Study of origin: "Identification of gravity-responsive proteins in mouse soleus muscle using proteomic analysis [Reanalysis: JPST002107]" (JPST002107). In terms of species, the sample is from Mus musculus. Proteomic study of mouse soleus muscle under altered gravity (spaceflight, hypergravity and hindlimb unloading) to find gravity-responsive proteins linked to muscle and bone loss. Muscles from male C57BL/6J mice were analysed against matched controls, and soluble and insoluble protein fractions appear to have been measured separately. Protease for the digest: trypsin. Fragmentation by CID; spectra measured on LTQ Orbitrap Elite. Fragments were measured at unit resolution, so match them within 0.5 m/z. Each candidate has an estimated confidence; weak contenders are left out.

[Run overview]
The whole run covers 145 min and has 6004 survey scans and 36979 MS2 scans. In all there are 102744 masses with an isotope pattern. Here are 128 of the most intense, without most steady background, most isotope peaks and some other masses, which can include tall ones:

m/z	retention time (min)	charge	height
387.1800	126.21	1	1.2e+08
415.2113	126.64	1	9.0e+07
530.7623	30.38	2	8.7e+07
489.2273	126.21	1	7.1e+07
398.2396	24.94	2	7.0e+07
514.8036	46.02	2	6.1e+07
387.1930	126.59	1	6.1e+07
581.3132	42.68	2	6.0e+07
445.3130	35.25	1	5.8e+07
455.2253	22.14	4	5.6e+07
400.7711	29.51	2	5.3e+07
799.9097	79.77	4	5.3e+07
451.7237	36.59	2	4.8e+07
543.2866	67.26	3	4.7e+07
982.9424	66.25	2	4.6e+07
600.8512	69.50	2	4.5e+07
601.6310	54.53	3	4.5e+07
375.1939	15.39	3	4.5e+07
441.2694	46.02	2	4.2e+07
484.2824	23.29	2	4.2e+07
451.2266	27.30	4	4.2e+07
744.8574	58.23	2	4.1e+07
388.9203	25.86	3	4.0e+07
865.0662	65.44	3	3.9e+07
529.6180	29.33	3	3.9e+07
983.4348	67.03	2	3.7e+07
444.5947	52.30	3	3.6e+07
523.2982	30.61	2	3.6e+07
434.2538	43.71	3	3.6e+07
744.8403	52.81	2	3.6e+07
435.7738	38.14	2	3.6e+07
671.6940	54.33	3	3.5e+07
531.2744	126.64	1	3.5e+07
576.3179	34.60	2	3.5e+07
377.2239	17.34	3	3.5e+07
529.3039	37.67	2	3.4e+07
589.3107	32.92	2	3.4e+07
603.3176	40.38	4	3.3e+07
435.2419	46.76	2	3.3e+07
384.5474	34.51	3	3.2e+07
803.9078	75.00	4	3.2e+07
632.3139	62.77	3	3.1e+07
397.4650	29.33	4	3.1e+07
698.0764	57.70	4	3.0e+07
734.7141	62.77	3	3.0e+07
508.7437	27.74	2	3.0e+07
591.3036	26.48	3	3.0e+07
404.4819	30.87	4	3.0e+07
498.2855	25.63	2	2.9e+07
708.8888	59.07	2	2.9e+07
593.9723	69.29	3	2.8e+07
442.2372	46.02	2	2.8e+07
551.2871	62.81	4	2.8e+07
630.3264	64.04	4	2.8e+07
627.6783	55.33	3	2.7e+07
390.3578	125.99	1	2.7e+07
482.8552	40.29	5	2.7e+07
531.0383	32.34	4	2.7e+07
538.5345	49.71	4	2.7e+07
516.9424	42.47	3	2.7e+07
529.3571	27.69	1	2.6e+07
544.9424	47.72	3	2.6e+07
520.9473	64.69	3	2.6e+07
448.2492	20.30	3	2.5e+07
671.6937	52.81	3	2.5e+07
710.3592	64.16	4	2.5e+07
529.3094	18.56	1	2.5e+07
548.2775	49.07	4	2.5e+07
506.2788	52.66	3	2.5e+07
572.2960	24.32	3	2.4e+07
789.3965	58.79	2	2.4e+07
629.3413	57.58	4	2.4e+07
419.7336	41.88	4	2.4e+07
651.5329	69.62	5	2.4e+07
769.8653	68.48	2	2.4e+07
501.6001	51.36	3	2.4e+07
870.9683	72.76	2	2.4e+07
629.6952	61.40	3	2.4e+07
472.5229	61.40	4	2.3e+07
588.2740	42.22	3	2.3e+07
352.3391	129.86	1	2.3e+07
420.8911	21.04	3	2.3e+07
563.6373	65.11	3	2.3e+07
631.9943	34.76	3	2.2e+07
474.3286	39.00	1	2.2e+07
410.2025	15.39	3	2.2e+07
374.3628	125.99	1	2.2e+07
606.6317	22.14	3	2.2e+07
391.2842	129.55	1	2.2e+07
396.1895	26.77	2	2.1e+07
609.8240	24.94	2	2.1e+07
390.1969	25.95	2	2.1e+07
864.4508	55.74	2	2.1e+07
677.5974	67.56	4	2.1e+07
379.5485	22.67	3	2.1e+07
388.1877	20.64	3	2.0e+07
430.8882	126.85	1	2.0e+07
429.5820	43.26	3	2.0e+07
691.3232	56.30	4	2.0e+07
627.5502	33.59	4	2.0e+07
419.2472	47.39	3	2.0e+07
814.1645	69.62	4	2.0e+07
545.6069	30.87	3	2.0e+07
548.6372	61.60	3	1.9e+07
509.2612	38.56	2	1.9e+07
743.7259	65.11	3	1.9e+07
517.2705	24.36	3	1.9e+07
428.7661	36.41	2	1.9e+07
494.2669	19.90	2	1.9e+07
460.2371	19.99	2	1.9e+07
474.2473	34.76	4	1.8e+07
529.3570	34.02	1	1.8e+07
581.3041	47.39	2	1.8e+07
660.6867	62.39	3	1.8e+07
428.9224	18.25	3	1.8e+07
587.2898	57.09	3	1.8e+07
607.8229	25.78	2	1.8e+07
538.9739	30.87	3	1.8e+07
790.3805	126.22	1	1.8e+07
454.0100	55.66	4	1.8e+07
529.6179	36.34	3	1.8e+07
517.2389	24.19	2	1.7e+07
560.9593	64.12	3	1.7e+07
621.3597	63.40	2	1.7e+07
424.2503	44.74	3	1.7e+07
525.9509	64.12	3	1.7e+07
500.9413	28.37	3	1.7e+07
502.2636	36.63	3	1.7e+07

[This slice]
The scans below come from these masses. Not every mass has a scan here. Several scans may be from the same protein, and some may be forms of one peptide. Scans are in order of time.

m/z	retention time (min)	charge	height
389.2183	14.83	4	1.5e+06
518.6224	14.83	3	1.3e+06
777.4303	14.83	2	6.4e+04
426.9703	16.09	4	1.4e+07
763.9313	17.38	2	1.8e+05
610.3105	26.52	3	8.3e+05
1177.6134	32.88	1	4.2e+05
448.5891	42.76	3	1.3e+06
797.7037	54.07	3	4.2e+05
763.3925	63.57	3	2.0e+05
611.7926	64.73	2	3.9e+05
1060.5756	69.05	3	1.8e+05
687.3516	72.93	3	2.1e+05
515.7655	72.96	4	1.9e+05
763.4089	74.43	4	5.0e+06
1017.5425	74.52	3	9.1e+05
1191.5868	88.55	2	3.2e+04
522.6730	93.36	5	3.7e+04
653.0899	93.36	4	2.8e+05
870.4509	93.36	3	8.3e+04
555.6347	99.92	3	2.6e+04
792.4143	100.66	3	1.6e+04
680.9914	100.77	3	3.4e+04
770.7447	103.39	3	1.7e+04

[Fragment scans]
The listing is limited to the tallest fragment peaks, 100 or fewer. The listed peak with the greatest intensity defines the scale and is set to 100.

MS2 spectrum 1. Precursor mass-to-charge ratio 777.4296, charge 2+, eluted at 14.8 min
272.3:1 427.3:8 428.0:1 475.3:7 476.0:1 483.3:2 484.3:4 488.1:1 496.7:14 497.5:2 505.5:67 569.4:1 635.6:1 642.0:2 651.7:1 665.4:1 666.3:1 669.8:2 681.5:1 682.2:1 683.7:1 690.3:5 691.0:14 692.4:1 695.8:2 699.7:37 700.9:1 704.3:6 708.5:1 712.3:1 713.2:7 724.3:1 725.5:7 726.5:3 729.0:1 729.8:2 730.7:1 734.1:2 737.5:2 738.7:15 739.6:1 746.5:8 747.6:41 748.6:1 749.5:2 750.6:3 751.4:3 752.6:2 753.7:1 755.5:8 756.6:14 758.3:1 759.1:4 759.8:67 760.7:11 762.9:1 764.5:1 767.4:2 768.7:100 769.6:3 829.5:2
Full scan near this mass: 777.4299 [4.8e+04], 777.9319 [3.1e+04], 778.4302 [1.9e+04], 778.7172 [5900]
Interpreted peaks: y6 (725.5) | y8(2+) +KR (505.5) | b8 (829.5) | precursor-H2O(2+) (768.7) | y6 13C (726.5)
Candidate: ESAAADKRPTVRPR, 98%

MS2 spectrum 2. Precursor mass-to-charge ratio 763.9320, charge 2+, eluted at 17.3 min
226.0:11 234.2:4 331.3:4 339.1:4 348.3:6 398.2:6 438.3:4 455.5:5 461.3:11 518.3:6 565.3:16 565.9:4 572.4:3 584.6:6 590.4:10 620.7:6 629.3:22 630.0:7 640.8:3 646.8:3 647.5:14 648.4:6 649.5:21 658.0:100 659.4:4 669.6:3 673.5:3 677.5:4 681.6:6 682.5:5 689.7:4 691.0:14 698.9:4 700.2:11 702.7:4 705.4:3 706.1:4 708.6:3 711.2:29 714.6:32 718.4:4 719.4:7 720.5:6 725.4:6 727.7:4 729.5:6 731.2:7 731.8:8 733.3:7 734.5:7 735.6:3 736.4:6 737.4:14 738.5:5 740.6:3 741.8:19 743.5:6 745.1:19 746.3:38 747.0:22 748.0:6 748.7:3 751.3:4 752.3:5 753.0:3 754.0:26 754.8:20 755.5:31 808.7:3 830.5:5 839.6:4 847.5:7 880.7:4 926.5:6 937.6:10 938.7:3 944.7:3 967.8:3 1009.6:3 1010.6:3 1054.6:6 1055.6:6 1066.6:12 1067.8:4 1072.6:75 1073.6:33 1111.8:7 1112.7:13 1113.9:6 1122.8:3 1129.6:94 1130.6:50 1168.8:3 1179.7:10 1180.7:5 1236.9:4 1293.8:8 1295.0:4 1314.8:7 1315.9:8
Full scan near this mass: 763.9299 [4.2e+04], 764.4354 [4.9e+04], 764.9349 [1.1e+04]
Interpreted peaks: y2 +SK (234.2) | y3 +N (348.3) | y4 +L (461.3) | y5 +E (590.4) | y6 +E (719.4) | y7 +Q (847.5) | y9 +PK[Carbamidomethyl] (1129.6) | y9(2+) (565.3) | y10(2+) +K (629.3) | y11 +G (1314.8) | y11(2+) (658.0) | y12(2+) +L (714.6) | b4 (398.2) | b7 +PK[Carbamidomethyl]Q (808.7) | b8 +E (937.6) | b9 +E (1066.6) | b10 +L (1179.7) | b11 +N (1293.8) | b11(2+) (647.5) | b12(2+) +S (691.0) | y3-NH3 (331.3) | y7-NH3 (830.5) | y9-NH3 (1112.7) | b8 13C (938.7) | b9 13C (1067.8) | y9 13C (1130.6) | b10 13C (1180.7) | b11 13C (1295.0)
Candidate: VLGKPK[Carbamidomethyl]QEELNSK, 50% or VLGK[Carbamidomethyl]PKQEELNSK, 25% or something else, 25%

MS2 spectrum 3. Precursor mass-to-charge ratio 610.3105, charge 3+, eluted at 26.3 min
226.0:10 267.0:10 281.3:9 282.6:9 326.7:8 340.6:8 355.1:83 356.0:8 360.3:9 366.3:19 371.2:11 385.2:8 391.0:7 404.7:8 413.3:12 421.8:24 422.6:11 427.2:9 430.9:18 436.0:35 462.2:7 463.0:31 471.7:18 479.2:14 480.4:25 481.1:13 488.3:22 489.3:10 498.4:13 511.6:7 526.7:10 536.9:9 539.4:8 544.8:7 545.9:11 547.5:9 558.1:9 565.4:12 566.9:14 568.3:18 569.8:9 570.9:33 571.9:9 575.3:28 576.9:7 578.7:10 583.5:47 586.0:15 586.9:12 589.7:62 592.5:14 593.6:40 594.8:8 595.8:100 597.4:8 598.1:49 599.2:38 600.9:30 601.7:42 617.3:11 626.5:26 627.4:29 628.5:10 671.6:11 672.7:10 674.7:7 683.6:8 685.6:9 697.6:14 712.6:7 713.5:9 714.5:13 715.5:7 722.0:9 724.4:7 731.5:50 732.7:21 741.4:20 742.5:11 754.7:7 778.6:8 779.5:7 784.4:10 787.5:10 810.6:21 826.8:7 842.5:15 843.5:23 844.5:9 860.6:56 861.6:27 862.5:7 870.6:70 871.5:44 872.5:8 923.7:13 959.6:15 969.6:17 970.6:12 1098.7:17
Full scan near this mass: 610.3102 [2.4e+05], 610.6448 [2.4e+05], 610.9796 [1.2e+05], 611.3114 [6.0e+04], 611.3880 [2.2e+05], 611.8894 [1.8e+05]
Interpreted peaks: y2 +K[Carbamidomethyl]R (360.3) | y3 +Q (488.3) | y4 +E (617.3) | y5 +N (731.5) | y5(2+) (366.3) | y6 +E (860.6) | y7 +V (959.6) | y8(2+) +E (544.8) | y9(2+) +N (601.7) | y12(2+) +ELE (787.5) | b3 +VRE (385.2) | b4 +L (498.4) | b5 +E (627.4) | b6 +N (741.4) | b7 +E (870.6) | b7(2+) (436.0) | b8 +V (969.6) | b9 +E (1098.7) | b11(2+) +NE (671.6) | y6-H2O (842.5) | y6-NH3 (843.5) | b10-H2O(2+) (598.1) | y7(2+) or b4-H2O (480.4) | y5-H2O or a6 (713.5) | b5 13C (628.5) | y5 13C (732.7) | b6 13C (742.5) | y6-NH3 13C (844.5) | y6 13C (861.6) | b7 13C (871.5) | b8 13C (970.6)
Candidate: VRELENEVENEQK[Carbamidomethyl]R, 70% or something else, 30%

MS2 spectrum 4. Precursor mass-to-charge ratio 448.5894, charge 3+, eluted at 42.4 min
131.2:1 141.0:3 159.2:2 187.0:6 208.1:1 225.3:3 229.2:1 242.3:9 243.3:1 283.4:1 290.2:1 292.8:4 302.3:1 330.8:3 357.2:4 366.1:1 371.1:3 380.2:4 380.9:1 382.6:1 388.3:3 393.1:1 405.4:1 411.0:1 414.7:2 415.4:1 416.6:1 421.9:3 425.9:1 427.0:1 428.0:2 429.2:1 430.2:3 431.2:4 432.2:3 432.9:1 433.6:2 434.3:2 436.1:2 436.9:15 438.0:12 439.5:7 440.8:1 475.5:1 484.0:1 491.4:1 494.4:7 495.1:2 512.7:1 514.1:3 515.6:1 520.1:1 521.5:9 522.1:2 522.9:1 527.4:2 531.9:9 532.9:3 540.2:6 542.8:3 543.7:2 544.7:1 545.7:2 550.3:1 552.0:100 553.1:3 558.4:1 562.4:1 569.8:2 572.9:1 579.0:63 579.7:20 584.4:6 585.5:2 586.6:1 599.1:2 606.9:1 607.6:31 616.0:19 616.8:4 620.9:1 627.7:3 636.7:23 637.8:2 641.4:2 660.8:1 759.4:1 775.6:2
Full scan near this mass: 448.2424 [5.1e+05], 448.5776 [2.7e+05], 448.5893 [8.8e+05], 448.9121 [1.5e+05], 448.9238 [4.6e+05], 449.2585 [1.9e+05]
Interpreted peaks: y5(2+) (330.8) | y6 +D (775.6) | y6(2+) (388.3) | y8(2+) +LV (494.4) | y9(2+) +D (552.0) | y10(2+) +Q (616.0) | b2 +LQ (242.3) | b3 +D (357.2)
Candidate: LQDLVDKLQTK[Carbamyl], 45% or something else, 55%

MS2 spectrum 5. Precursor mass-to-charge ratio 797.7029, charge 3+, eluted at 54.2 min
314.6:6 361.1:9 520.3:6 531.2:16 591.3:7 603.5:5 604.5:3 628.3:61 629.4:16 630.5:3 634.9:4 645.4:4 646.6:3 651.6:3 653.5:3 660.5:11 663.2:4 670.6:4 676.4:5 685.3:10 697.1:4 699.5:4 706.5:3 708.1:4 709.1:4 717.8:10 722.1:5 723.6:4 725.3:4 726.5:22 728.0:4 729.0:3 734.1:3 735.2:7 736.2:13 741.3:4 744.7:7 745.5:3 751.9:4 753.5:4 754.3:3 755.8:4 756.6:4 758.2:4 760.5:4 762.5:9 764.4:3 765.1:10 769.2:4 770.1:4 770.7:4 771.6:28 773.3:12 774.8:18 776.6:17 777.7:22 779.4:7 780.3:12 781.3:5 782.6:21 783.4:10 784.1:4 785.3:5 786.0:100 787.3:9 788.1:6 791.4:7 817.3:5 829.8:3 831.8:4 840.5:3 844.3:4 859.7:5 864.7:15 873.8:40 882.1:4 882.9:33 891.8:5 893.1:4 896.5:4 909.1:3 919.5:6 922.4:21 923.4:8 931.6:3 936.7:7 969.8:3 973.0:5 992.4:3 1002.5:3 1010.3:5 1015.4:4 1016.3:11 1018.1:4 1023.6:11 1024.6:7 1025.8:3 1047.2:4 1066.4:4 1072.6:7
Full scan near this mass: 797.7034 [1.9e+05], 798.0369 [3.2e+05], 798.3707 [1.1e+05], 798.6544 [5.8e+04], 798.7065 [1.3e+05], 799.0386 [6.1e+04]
Interpreted peaks: y3 +ADR (361.1) | y5 +GI (531.2) | y6 +P (628.3) | y7 +Y (791.4) | y8 +M (922.4) | y9 +T (1023.6) | y15(2+) (786.0) | b4 (520.3) | b8 (919.5) | b9 +M[Oxidation] (1066.4) | b13(2+) (685.3) | b16(2+) +TMY (882.9) | b19(2+) +PGI (1016.3) | y7-H2O (773.3) | b14-H2O(2+) (726.5) | b16-H2O(2+) or b16-NH3(2+) (873.8) | y6 13C (629.4) | y8 13C (923.4) | y9 13C (1024.6)
Candidate: KDLYAN[Deamidated]NVM[Oxidation]SGGTTMYPGIADR, 60% or KDLYANN[Deamidated]VM[Oxidation]SGGTTMYPGIADR, 35%

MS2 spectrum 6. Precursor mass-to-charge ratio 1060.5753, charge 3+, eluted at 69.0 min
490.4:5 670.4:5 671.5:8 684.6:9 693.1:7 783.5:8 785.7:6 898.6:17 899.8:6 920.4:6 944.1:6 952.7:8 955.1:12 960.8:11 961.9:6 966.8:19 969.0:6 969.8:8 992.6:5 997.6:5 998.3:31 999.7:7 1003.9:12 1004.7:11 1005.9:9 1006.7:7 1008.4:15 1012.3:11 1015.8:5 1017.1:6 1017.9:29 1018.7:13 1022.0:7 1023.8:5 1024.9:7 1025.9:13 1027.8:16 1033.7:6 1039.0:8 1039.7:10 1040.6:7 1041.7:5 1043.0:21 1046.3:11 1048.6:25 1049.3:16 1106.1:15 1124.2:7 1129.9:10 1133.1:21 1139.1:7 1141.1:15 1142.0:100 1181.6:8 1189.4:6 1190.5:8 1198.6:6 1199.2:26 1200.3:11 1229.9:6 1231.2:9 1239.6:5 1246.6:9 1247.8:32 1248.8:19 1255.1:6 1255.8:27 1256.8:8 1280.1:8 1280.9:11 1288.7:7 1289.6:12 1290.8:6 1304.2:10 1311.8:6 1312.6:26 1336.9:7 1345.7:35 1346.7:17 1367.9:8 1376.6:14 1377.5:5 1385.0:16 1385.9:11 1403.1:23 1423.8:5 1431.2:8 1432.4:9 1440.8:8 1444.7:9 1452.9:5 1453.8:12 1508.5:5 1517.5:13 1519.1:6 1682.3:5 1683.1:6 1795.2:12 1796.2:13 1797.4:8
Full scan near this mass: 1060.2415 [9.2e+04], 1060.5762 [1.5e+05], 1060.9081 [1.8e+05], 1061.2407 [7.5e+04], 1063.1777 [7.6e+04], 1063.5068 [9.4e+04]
Interpreted peaks: y4 (490.4) | y11 (1247.8) | y12 +H (1385.0) | y12(2+) (693.1) | y20(2+) (1141.1) | y23(2+) +LLD (1311.8) | y24(2+) +E (1376.6) | y25(3+) +Q (960.8) | y26(3+) +E (1003.9) | b6 (670.4) | b7 +L (783.5) | b8 +D (898.6) | b12(2+) (671.5) | b13 +V (1440.8) | b16 +QLL (1795.2) | b17(2+) +H (966.8) | b18(2+) +T (1017.1) | b23(2+) (1288.7) | b24(2+) +I (1345.7) | b26(2+) +NT (1452.9) | b13-NH3 (1423.8) | b18-H2O(2+) (1008.4) | y11 13C (1248.8) | y12 13C (1385.9) | b16 13C (1796.2)
Candidate: VAEQELLDASERVQLLHTQNTSLINTKK at M+1, 80% or something else, 20%

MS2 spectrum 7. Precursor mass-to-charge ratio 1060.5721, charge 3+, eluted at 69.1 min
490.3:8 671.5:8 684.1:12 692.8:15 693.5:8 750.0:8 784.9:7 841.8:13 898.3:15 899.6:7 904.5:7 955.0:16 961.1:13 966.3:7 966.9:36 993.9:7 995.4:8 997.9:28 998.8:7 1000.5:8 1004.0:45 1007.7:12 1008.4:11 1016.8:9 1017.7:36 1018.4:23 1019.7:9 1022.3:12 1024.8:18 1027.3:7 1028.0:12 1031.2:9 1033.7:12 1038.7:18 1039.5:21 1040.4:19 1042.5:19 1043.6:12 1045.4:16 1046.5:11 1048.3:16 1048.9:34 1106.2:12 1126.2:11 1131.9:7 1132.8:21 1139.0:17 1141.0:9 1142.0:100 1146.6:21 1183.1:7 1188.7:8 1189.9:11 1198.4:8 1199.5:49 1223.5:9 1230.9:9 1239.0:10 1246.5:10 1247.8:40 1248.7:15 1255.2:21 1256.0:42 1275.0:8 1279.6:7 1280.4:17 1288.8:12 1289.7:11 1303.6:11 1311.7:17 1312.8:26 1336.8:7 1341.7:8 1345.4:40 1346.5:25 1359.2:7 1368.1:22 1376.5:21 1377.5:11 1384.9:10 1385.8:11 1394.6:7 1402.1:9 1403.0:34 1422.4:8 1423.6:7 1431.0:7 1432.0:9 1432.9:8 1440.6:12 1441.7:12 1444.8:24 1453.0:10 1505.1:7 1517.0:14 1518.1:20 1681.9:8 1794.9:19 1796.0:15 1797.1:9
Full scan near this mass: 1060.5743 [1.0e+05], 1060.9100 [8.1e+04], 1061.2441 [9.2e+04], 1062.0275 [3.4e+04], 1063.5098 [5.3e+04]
Interpreted peaks: y4 (490.3) | y8 (904.5) | y10 +QN (1146.6) | y11 +T (1247.8) | y12 +H (1384.9) | y12(2+) (692.8) | y20(2+) (1141.0) | y22(2+) +LD (1255.2) | y23(2+) +L (1311.7) | y24(2+) +E (1376.5) | y26(2+) +EQ (1505.1) | y26(3+) (1004.0) | y27(3+) +A (1027.3) | b12 (1341.7) | b12(2+) (671.5) | b14(2+) +VQ (784.9) | b15 +L (1681.9) | b15(2+) (841.8) | b16 +L (1794.9) | b17(2+) +H (966.9) | b21(2+) (1188.7) | b23(2+) +SL (1288.8) | b24(2+) +I (1345.4) | b25(2+) +N (1402.1) | b26(2+) +T (1453.0) | b27(2+) +K (1517.0) | y9-H2O (1000.5) | b10-NH3 (1039.5) | b13-NH3 (1423.6) | b23-H2O(2+) (1279.6) | b8 or b16(2+) (898.3) | b13 or y25(2+) (1440.6) | y11 13C (1248.7) | b16 13C (1796.0)
Candidate: VAEQELLDASERVQLLHTQNTSLINTKK at M+1, 35% or VAEQELLDASERVQLLHTQ[Deamidated]NTSLINTKK, 15% or VAEQELLDASERVQLLHTQN[Deamidated]TSLINTKK, 15% or VAEQELLDASERVQ[Deamidated]LLHTQNTSLINTKK, 10% or something else, 25%

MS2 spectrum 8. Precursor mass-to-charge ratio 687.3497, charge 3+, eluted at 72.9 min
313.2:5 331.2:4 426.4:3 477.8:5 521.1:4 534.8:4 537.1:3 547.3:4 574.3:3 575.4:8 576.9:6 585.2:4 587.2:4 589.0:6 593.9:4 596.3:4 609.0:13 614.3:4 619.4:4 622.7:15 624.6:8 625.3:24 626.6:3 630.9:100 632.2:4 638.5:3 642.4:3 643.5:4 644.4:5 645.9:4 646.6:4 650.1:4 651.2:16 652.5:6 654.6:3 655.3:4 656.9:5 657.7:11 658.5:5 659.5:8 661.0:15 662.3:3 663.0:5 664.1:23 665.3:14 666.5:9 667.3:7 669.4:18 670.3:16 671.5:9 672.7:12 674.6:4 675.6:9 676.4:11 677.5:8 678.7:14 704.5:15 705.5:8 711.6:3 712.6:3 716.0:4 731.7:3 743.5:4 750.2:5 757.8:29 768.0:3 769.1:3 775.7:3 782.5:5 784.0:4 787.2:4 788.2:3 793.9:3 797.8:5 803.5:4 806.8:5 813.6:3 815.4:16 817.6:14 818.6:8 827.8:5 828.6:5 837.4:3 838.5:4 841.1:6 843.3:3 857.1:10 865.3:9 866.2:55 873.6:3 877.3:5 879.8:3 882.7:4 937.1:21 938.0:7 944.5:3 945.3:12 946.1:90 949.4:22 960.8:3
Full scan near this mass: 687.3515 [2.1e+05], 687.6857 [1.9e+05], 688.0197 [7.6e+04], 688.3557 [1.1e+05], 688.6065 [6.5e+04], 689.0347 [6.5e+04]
Interpreted peaks: y4 (575.4) | y5 +E (704.5) | y6 +L (817.6) | y12(2+) (757.8) | y13(2+) +D (815.4) | y14(2+) +T (865.3) | y15(3+) +C[Carbamidomethyl] (630.9) | b3 +AVC[Carbamidomethyl] (331.2) | b5 +TD (547.3) | b11(2+) (622.7) | y5 13C (705.5) | y6 13C (818.6)
Candidate: AVC[Carbamidomethyl]TDGKLFNHLETIWR, 99%

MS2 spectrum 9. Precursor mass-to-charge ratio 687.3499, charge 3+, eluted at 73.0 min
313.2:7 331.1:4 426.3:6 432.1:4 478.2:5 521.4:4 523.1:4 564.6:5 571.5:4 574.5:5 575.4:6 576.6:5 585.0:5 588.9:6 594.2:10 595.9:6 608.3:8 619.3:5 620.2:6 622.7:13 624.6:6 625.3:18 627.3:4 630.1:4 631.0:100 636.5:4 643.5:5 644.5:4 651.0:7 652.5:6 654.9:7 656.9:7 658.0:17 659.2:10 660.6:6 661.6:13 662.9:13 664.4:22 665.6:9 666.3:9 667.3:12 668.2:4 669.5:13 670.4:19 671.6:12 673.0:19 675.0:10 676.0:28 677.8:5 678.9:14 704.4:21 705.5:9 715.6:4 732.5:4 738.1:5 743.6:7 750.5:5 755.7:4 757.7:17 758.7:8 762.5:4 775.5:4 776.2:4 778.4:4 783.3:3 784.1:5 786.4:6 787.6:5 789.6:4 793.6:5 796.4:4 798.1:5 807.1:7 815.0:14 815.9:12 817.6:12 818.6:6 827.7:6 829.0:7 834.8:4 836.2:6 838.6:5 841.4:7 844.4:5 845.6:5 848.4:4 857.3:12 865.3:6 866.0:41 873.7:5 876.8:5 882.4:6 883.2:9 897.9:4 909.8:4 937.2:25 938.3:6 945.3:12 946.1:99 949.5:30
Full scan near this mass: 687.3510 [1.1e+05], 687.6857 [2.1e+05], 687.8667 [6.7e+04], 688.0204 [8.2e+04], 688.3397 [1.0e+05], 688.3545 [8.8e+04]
The same precursor as scan 8 and at about the same time. Recurring here: scan 8's b3, b11(2+), y4, y5, y6, y12(2+), y13(2+) and y15(3+).
Interpreted peaks: y4 (575.4) | y5 +E (704.4) | y6 +L (817.6) | y12(2+) (757.7) | y13(2+) +D (815.0) | y15(3+) +C[Carbamidomethyl]T (631.0) | b3 +AVC[Carbamidomethyl] (331.1) | b4 +T (432.1) | b11(2+) (622.7) | b12(2+) +L (678.9) | y5 13C (705.5) | y6 13C (818.6)
Candidate: AVC[Carbamidomethyl]TDGKLFNHLETIWR, 99%

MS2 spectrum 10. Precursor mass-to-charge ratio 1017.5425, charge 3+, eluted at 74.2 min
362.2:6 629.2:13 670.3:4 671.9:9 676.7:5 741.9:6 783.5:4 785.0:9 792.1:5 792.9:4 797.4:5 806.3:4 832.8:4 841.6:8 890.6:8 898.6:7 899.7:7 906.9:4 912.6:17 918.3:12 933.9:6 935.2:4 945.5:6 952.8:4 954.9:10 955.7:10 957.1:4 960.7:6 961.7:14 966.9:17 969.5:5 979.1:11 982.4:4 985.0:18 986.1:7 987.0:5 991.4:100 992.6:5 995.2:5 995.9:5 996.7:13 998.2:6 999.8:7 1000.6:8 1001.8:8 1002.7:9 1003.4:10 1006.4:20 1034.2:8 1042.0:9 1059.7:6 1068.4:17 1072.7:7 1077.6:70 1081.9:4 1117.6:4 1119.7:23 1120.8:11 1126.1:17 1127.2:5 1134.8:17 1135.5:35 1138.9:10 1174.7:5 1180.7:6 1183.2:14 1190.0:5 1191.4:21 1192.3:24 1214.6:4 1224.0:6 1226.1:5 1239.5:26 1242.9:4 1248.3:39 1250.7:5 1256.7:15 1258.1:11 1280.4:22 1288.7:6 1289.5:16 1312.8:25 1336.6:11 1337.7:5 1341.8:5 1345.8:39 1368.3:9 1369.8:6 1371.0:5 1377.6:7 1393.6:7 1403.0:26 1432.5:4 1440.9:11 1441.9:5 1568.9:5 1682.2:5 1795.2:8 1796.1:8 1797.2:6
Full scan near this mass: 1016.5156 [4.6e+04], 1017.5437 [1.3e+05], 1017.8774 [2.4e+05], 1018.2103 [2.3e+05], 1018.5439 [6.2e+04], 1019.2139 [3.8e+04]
Interpreted peaks: y3 +NTK (362.2) | y8 (890.6) | y10 +TQ (1119.7) | y11 +H (1256.7) | y12 +L (1369.8) | y13(2+) +L (741.9) | y17(2+) (998.2) | y18(2+) +S (1042.0) | y20(2+) +DA (1134.8) | y21(2+) +L (1191.4) | b6 (670.3) | b7 +L (783.5) | b9 +DA (969.5) | b12 +SER (1341.8) | b14 +VQ (1568.9) | b14(2+) (785.0) | b15(2+) +L (841.6) | b16 +L (1795.2) | b17(2+) +H (966.9) | b23(2+) (1288.7) | y9-H2O (1000.6) | y11-NH3 or y22-NH3(2+) (1239.5) | y25(2+) or b13 (1440.9) | y10 13C (1120.8) | y12 13C (1371.0) | b16 13C (1796.1)
Candidate: VAEQELLDASERVQLLHTQNTSLINTK, 99%

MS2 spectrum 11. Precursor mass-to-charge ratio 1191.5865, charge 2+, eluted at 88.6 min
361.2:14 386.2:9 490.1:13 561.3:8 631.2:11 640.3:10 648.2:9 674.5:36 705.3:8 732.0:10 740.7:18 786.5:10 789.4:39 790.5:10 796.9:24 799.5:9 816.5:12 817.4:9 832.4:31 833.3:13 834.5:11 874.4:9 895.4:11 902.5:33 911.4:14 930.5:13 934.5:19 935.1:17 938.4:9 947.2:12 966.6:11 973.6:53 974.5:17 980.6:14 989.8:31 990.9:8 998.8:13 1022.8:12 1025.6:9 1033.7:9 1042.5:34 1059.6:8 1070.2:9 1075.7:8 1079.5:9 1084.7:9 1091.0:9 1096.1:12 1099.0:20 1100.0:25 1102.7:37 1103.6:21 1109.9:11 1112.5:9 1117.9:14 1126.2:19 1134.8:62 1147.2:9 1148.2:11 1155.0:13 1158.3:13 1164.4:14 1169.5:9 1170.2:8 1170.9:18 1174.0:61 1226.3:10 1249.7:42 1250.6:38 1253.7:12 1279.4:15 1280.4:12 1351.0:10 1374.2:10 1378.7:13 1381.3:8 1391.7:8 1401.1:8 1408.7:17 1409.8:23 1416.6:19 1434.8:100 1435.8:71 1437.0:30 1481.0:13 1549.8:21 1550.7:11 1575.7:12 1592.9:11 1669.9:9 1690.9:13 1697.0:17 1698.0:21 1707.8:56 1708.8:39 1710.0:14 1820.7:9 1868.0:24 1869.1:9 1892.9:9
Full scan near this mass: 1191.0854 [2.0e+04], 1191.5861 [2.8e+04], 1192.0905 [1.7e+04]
Interpreted peaks: y3 +LTK (361.2) | y5 +AE (561.3) | y6 +L (674.5) | y7 +D (789.4) | y8 +L (902.5) | y9 +A (973.6) | y10 +E (1102.7) | y11 +F (1249.7) | y13 +GK (1434.8) | y14 +D (1549.8) | y15 +F (1697.0) | y17 +GN (1868.0) | y17(2+) (934.5) | y18(2+) +Q (998.8) | y21(2+) +ANS (1134.8) | b18 (1892.9) | y10-H2O (1084.7) | b8-NH3 (816.5) | b9-H2O (930.5) | b13-H2O (1391.7) | b15-H2O (1575.7) | y7 13C (790.5) | y9 13C (974.5) | y10 13C (1103.6) | y11 13C (1250.6) | y13 13C (1435.8) | y14 13C (1550.7) | y15 13C (1698.0) | y17 13C (1869.1)
Candidate: [Carbamyl]-AANSQGNFDGKFEALDLAELTK, 70% or something else, 30%

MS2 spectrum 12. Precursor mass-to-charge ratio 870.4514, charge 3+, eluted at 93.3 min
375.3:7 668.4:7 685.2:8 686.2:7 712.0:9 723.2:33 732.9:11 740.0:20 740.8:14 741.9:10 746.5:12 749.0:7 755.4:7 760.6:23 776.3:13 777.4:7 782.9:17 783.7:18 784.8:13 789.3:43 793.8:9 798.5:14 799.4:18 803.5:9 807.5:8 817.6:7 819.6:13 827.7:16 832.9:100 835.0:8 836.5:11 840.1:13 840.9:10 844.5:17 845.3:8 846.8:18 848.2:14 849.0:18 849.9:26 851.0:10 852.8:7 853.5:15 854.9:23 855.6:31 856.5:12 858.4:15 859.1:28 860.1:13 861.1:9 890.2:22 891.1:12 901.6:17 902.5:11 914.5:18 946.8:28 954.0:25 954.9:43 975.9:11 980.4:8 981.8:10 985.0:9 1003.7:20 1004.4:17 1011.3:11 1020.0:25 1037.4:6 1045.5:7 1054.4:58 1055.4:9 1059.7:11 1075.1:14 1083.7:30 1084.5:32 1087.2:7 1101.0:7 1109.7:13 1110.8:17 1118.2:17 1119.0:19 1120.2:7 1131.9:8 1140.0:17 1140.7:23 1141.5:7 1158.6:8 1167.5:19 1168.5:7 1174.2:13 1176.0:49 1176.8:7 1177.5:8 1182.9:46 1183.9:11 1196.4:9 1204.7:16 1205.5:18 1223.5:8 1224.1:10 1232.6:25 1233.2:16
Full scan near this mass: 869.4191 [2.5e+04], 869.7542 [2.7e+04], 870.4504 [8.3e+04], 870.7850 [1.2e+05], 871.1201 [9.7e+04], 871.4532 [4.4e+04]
Interpreted peaks: y8 (901.6) | y12(2+) (712.0) | y14(2+) +LQ (832.9) | y15(2+) +D (890.2) | y16(2+) +K (954.0) | y17(2+) +V (1003.7) | y18(2+) +T (1054.4) | y19(2+) +Q (1118.2) | y20(2+) +E (1182.9) | b3 +NME (375.3) | b14(2+) (854.9) | b16(2+) +EA (954.9) | b18(2+) +EQ (1083.7) | b19(2+) +L (1140.0) | b20(2+) +A (1176.0) | y7-NH3 (755.4) | b6-H2O (685.2) | y8 13C (902.5)
Candidate: NMEQTVKDLQHRLDEAEQLALK, 99%

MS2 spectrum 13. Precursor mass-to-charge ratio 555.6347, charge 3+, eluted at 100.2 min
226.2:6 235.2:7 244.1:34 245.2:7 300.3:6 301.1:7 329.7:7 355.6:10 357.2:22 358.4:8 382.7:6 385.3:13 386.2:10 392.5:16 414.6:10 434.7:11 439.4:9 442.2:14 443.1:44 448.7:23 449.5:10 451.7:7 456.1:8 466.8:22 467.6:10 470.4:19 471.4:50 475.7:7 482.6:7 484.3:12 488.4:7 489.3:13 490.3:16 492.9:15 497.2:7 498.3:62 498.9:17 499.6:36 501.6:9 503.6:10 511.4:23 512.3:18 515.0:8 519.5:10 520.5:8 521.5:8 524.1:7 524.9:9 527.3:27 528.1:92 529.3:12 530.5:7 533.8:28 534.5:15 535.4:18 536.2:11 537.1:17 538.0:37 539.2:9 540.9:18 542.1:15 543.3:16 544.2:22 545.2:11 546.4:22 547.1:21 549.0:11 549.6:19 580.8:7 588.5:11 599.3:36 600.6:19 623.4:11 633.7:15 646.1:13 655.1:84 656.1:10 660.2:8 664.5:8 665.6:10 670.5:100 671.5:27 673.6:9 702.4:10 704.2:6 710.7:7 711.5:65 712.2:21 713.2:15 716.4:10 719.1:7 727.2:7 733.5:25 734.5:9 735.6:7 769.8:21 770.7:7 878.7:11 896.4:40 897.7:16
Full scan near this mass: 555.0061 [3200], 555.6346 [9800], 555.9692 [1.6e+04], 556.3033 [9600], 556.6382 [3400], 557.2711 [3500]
Interpreted peaks: y2 +PK (244.1) | y3 +L (357.2) | y4 +I (470.4) | y5 +E (599.3) | y5(2+) (300.3) | y6 +A (670.5) | y7(2+) +V (385.3) | y8(2+) +Y (466.8) | b7 (733.5) | b8 +Y (896.4) | b8(2+) (448.7) | b9(2+) +V (498.3) | b10(2+) +A (533.8) | b12(2+) +EI (655.1) | b13(2+) +L (711.5) | y2-H2O (226.2) | a3 (301.1) | y6 13C (671.5) | b7 13C (734.5)
Candidate: QLSAFGEYVAEILPK, 99%

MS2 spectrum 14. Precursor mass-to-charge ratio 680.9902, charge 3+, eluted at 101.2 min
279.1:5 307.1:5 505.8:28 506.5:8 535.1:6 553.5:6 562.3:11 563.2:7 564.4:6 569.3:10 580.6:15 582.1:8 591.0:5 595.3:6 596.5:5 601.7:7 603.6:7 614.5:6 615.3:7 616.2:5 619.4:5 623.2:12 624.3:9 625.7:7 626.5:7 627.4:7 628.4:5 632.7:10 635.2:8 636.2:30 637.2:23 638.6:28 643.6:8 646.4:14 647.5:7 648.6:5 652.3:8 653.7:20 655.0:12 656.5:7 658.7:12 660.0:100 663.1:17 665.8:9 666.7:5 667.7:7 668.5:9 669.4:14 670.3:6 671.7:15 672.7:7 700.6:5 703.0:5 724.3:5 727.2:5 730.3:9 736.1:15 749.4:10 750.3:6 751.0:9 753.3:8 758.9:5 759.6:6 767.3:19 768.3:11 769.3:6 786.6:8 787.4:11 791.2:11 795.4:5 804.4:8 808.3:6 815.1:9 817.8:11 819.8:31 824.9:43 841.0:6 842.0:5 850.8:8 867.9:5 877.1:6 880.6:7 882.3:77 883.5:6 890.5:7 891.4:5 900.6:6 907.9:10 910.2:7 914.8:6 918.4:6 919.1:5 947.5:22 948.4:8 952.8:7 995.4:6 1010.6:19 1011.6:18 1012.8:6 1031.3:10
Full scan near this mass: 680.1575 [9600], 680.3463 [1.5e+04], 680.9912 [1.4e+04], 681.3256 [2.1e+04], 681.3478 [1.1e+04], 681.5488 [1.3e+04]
Interpreted peaks: none
Candidate: no reliable match

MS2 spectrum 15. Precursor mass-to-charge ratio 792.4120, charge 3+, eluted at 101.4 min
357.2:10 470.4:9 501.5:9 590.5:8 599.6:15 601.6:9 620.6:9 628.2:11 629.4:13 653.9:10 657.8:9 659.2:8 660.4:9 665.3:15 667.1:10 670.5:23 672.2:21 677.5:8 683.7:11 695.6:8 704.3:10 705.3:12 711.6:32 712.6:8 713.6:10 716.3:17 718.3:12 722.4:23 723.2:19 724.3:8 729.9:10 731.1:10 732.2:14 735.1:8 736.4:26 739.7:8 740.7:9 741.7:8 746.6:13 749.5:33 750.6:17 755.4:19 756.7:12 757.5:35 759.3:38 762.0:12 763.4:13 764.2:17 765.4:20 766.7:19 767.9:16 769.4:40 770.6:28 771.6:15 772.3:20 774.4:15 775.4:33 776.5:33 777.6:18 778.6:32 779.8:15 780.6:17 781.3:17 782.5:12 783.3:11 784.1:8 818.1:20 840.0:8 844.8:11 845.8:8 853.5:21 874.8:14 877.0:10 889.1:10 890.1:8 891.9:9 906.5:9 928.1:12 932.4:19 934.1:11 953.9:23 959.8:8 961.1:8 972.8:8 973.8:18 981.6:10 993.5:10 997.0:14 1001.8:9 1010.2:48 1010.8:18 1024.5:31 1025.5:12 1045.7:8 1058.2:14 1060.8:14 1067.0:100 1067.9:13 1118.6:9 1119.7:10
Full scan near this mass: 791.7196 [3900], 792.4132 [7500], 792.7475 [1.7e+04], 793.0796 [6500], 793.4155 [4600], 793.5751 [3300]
Compared with scan 13, this peptide measures about 710.33 Da heavier. Recurring here: scan 13's y3, y4 and y6. Moved by the same mass, divided by the ion's charge: scan 13's b9(2+) to 853.5 (b15(2+) here), b10(2+) to 889.1 (b16(2+) here), b12(2+) to 1010.2 (b18(2+) here), b13(2+) to 1067.0 (b19(2+) here).
Interpreted peaks: y3 +LPK (357.2) | y4 +I (470.4) | y6 +AE (670.5) | y8 +YV (932.4) | y10 +GE (1118.6) | y20(3+) (749.5) | b11(2+) (629.4) | b12(2+) +G (657.8) | b13(2+) +E (722.4) | b15(2+) +YV (853.5) | b16(2+) +A (889.1) | b18(2+) +EI (1010.2) | b19(2+) +L (1067.0) | y7 or y14(2+) (769.4)
Candidate: [Carbamyl]-SDVTHKQLSAFGEYVAEILPK, 60% or SDVTHK[Carbamyl]QLSAFGEYVAEILPK, 20% or something else, 20%

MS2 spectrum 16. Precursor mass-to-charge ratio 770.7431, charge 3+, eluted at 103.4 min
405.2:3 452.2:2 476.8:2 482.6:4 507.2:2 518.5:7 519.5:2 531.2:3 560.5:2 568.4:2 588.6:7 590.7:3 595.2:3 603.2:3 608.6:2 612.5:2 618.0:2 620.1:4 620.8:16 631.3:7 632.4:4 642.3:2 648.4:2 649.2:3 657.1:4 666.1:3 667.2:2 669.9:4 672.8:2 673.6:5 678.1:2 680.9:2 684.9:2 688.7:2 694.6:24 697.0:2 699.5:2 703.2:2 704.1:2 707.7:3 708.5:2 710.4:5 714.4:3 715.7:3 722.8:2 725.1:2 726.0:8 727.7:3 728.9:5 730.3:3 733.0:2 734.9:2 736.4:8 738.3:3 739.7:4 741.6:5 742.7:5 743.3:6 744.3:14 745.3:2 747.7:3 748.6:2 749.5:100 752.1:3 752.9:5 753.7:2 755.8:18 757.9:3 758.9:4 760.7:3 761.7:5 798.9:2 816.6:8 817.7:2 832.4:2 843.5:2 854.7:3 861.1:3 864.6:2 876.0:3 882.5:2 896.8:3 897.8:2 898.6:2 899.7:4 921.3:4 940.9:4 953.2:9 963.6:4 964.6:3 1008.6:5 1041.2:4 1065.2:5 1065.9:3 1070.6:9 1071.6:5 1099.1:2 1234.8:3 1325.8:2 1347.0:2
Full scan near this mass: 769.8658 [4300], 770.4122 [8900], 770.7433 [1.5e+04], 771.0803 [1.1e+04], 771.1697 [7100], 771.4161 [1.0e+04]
Interpreted peaks: y3 +TER (405.2) | y4 +L (518.5) | y9(2+) (620.8) | b7 (741.6) | b8 +L (854.7) | b10 +TD (1070.6) | y4 13C (519.5) | b10 13C (1071.6)
Candidate: LDLAGRDLTDYLM[Oxidation]K[Carboxymethyl]ILTER, 75% or something else, 25%

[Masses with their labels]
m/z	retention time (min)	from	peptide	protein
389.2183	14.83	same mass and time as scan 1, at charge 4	ESAAADKRPTVRPR	Ndufs3
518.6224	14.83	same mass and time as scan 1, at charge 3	ESAAADKRPTVRPR	Ndufs3
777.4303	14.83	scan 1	ESAAADKRPTVRPR	Ndufs3
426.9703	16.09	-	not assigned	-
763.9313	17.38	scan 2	VLGKPK[Carbamidomethyl]QEELNSK (only a guess)	Myl3, if the peptide is right
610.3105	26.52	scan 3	VRELENEVENEQK[Carbamidomethyl]R (uncertain)	Myh4, if the peptide is right
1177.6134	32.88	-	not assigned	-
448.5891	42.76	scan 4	LQDLVDKLQTK[Carbamyl] (only a guess)	Myh4, if the peptide is right
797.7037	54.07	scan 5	KDLYAN[Deamidated]NVM[Oxidation]SGGTTMYPGIADR (site uncertain)	Acta1
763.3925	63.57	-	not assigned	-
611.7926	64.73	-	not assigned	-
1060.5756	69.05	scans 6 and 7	VAEQELLDASERVQLLHTQNTSLINTKK at M+1 (uncertain)	Myh4, if the peptide is right
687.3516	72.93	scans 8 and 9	AVC[Carbamidomethyl]TDGKLFNHLETIWR	Coq10a
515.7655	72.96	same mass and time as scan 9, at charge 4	AVC[Carbamidomethyl]TDGKLFNHLETIWR	Coq10a
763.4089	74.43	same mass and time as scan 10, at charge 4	VAEQELLDASERVQLLHTQNTSLINTK	Myh4
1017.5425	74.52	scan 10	VAEQELLDASERVQLLHTQNTSLINTK	Myh4
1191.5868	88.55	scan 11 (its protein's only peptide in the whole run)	[Carbamyl]-AANSQGNFDGKFEALDLAELTK (uncertain)	Fundc2, if the peptide is right (rests on one peptide)
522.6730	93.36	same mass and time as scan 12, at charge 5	NMEQTVKDLQHRLDEAEQLALK	Myh4 (or a close relative)
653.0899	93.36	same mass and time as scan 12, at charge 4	NMEQTVKDLQHRLDEAEQLALK	Myh4 (or a close relative)
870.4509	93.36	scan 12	NMEQTVKDLQHRLDEAEQLALK	Myh4 (or a close relative)
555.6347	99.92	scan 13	QLSAFGEYVAEILPK	Ndufs3
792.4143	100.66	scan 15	[Carbamyl]-SDVTHKQLSAFGEYVAEILPK (uncertain)	Ndufs3, if the peptide is right
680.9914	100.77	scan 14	not assigned	-
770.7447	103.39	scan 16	LDLAGRDLTDYLM[Oxidation]K[Carboxymethyl]ILTER (uncertain)	Acta1 (or a close relative), if the peptide is right

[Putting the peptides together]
- Scans 1 and 13: 2 peptides of NADH dehydrogenase [ubiquinone] iron-sulfur protein 3, mitochondrial (Ndufs3, Q9DCT2). These scans cover residues 36-49 and 56-70 of its 263 residues. Scan 15 may belong here too.
- Scans 10 and 12: 2 peptides of Myosin-4 (Myh4, Q5SX39). These scans cover residues 1705-1731 and 1789-1810 of its 1939 residues. 1 of the peptides could also come from a close relative. Scans 3, 4, 6 and 7 may belong here too.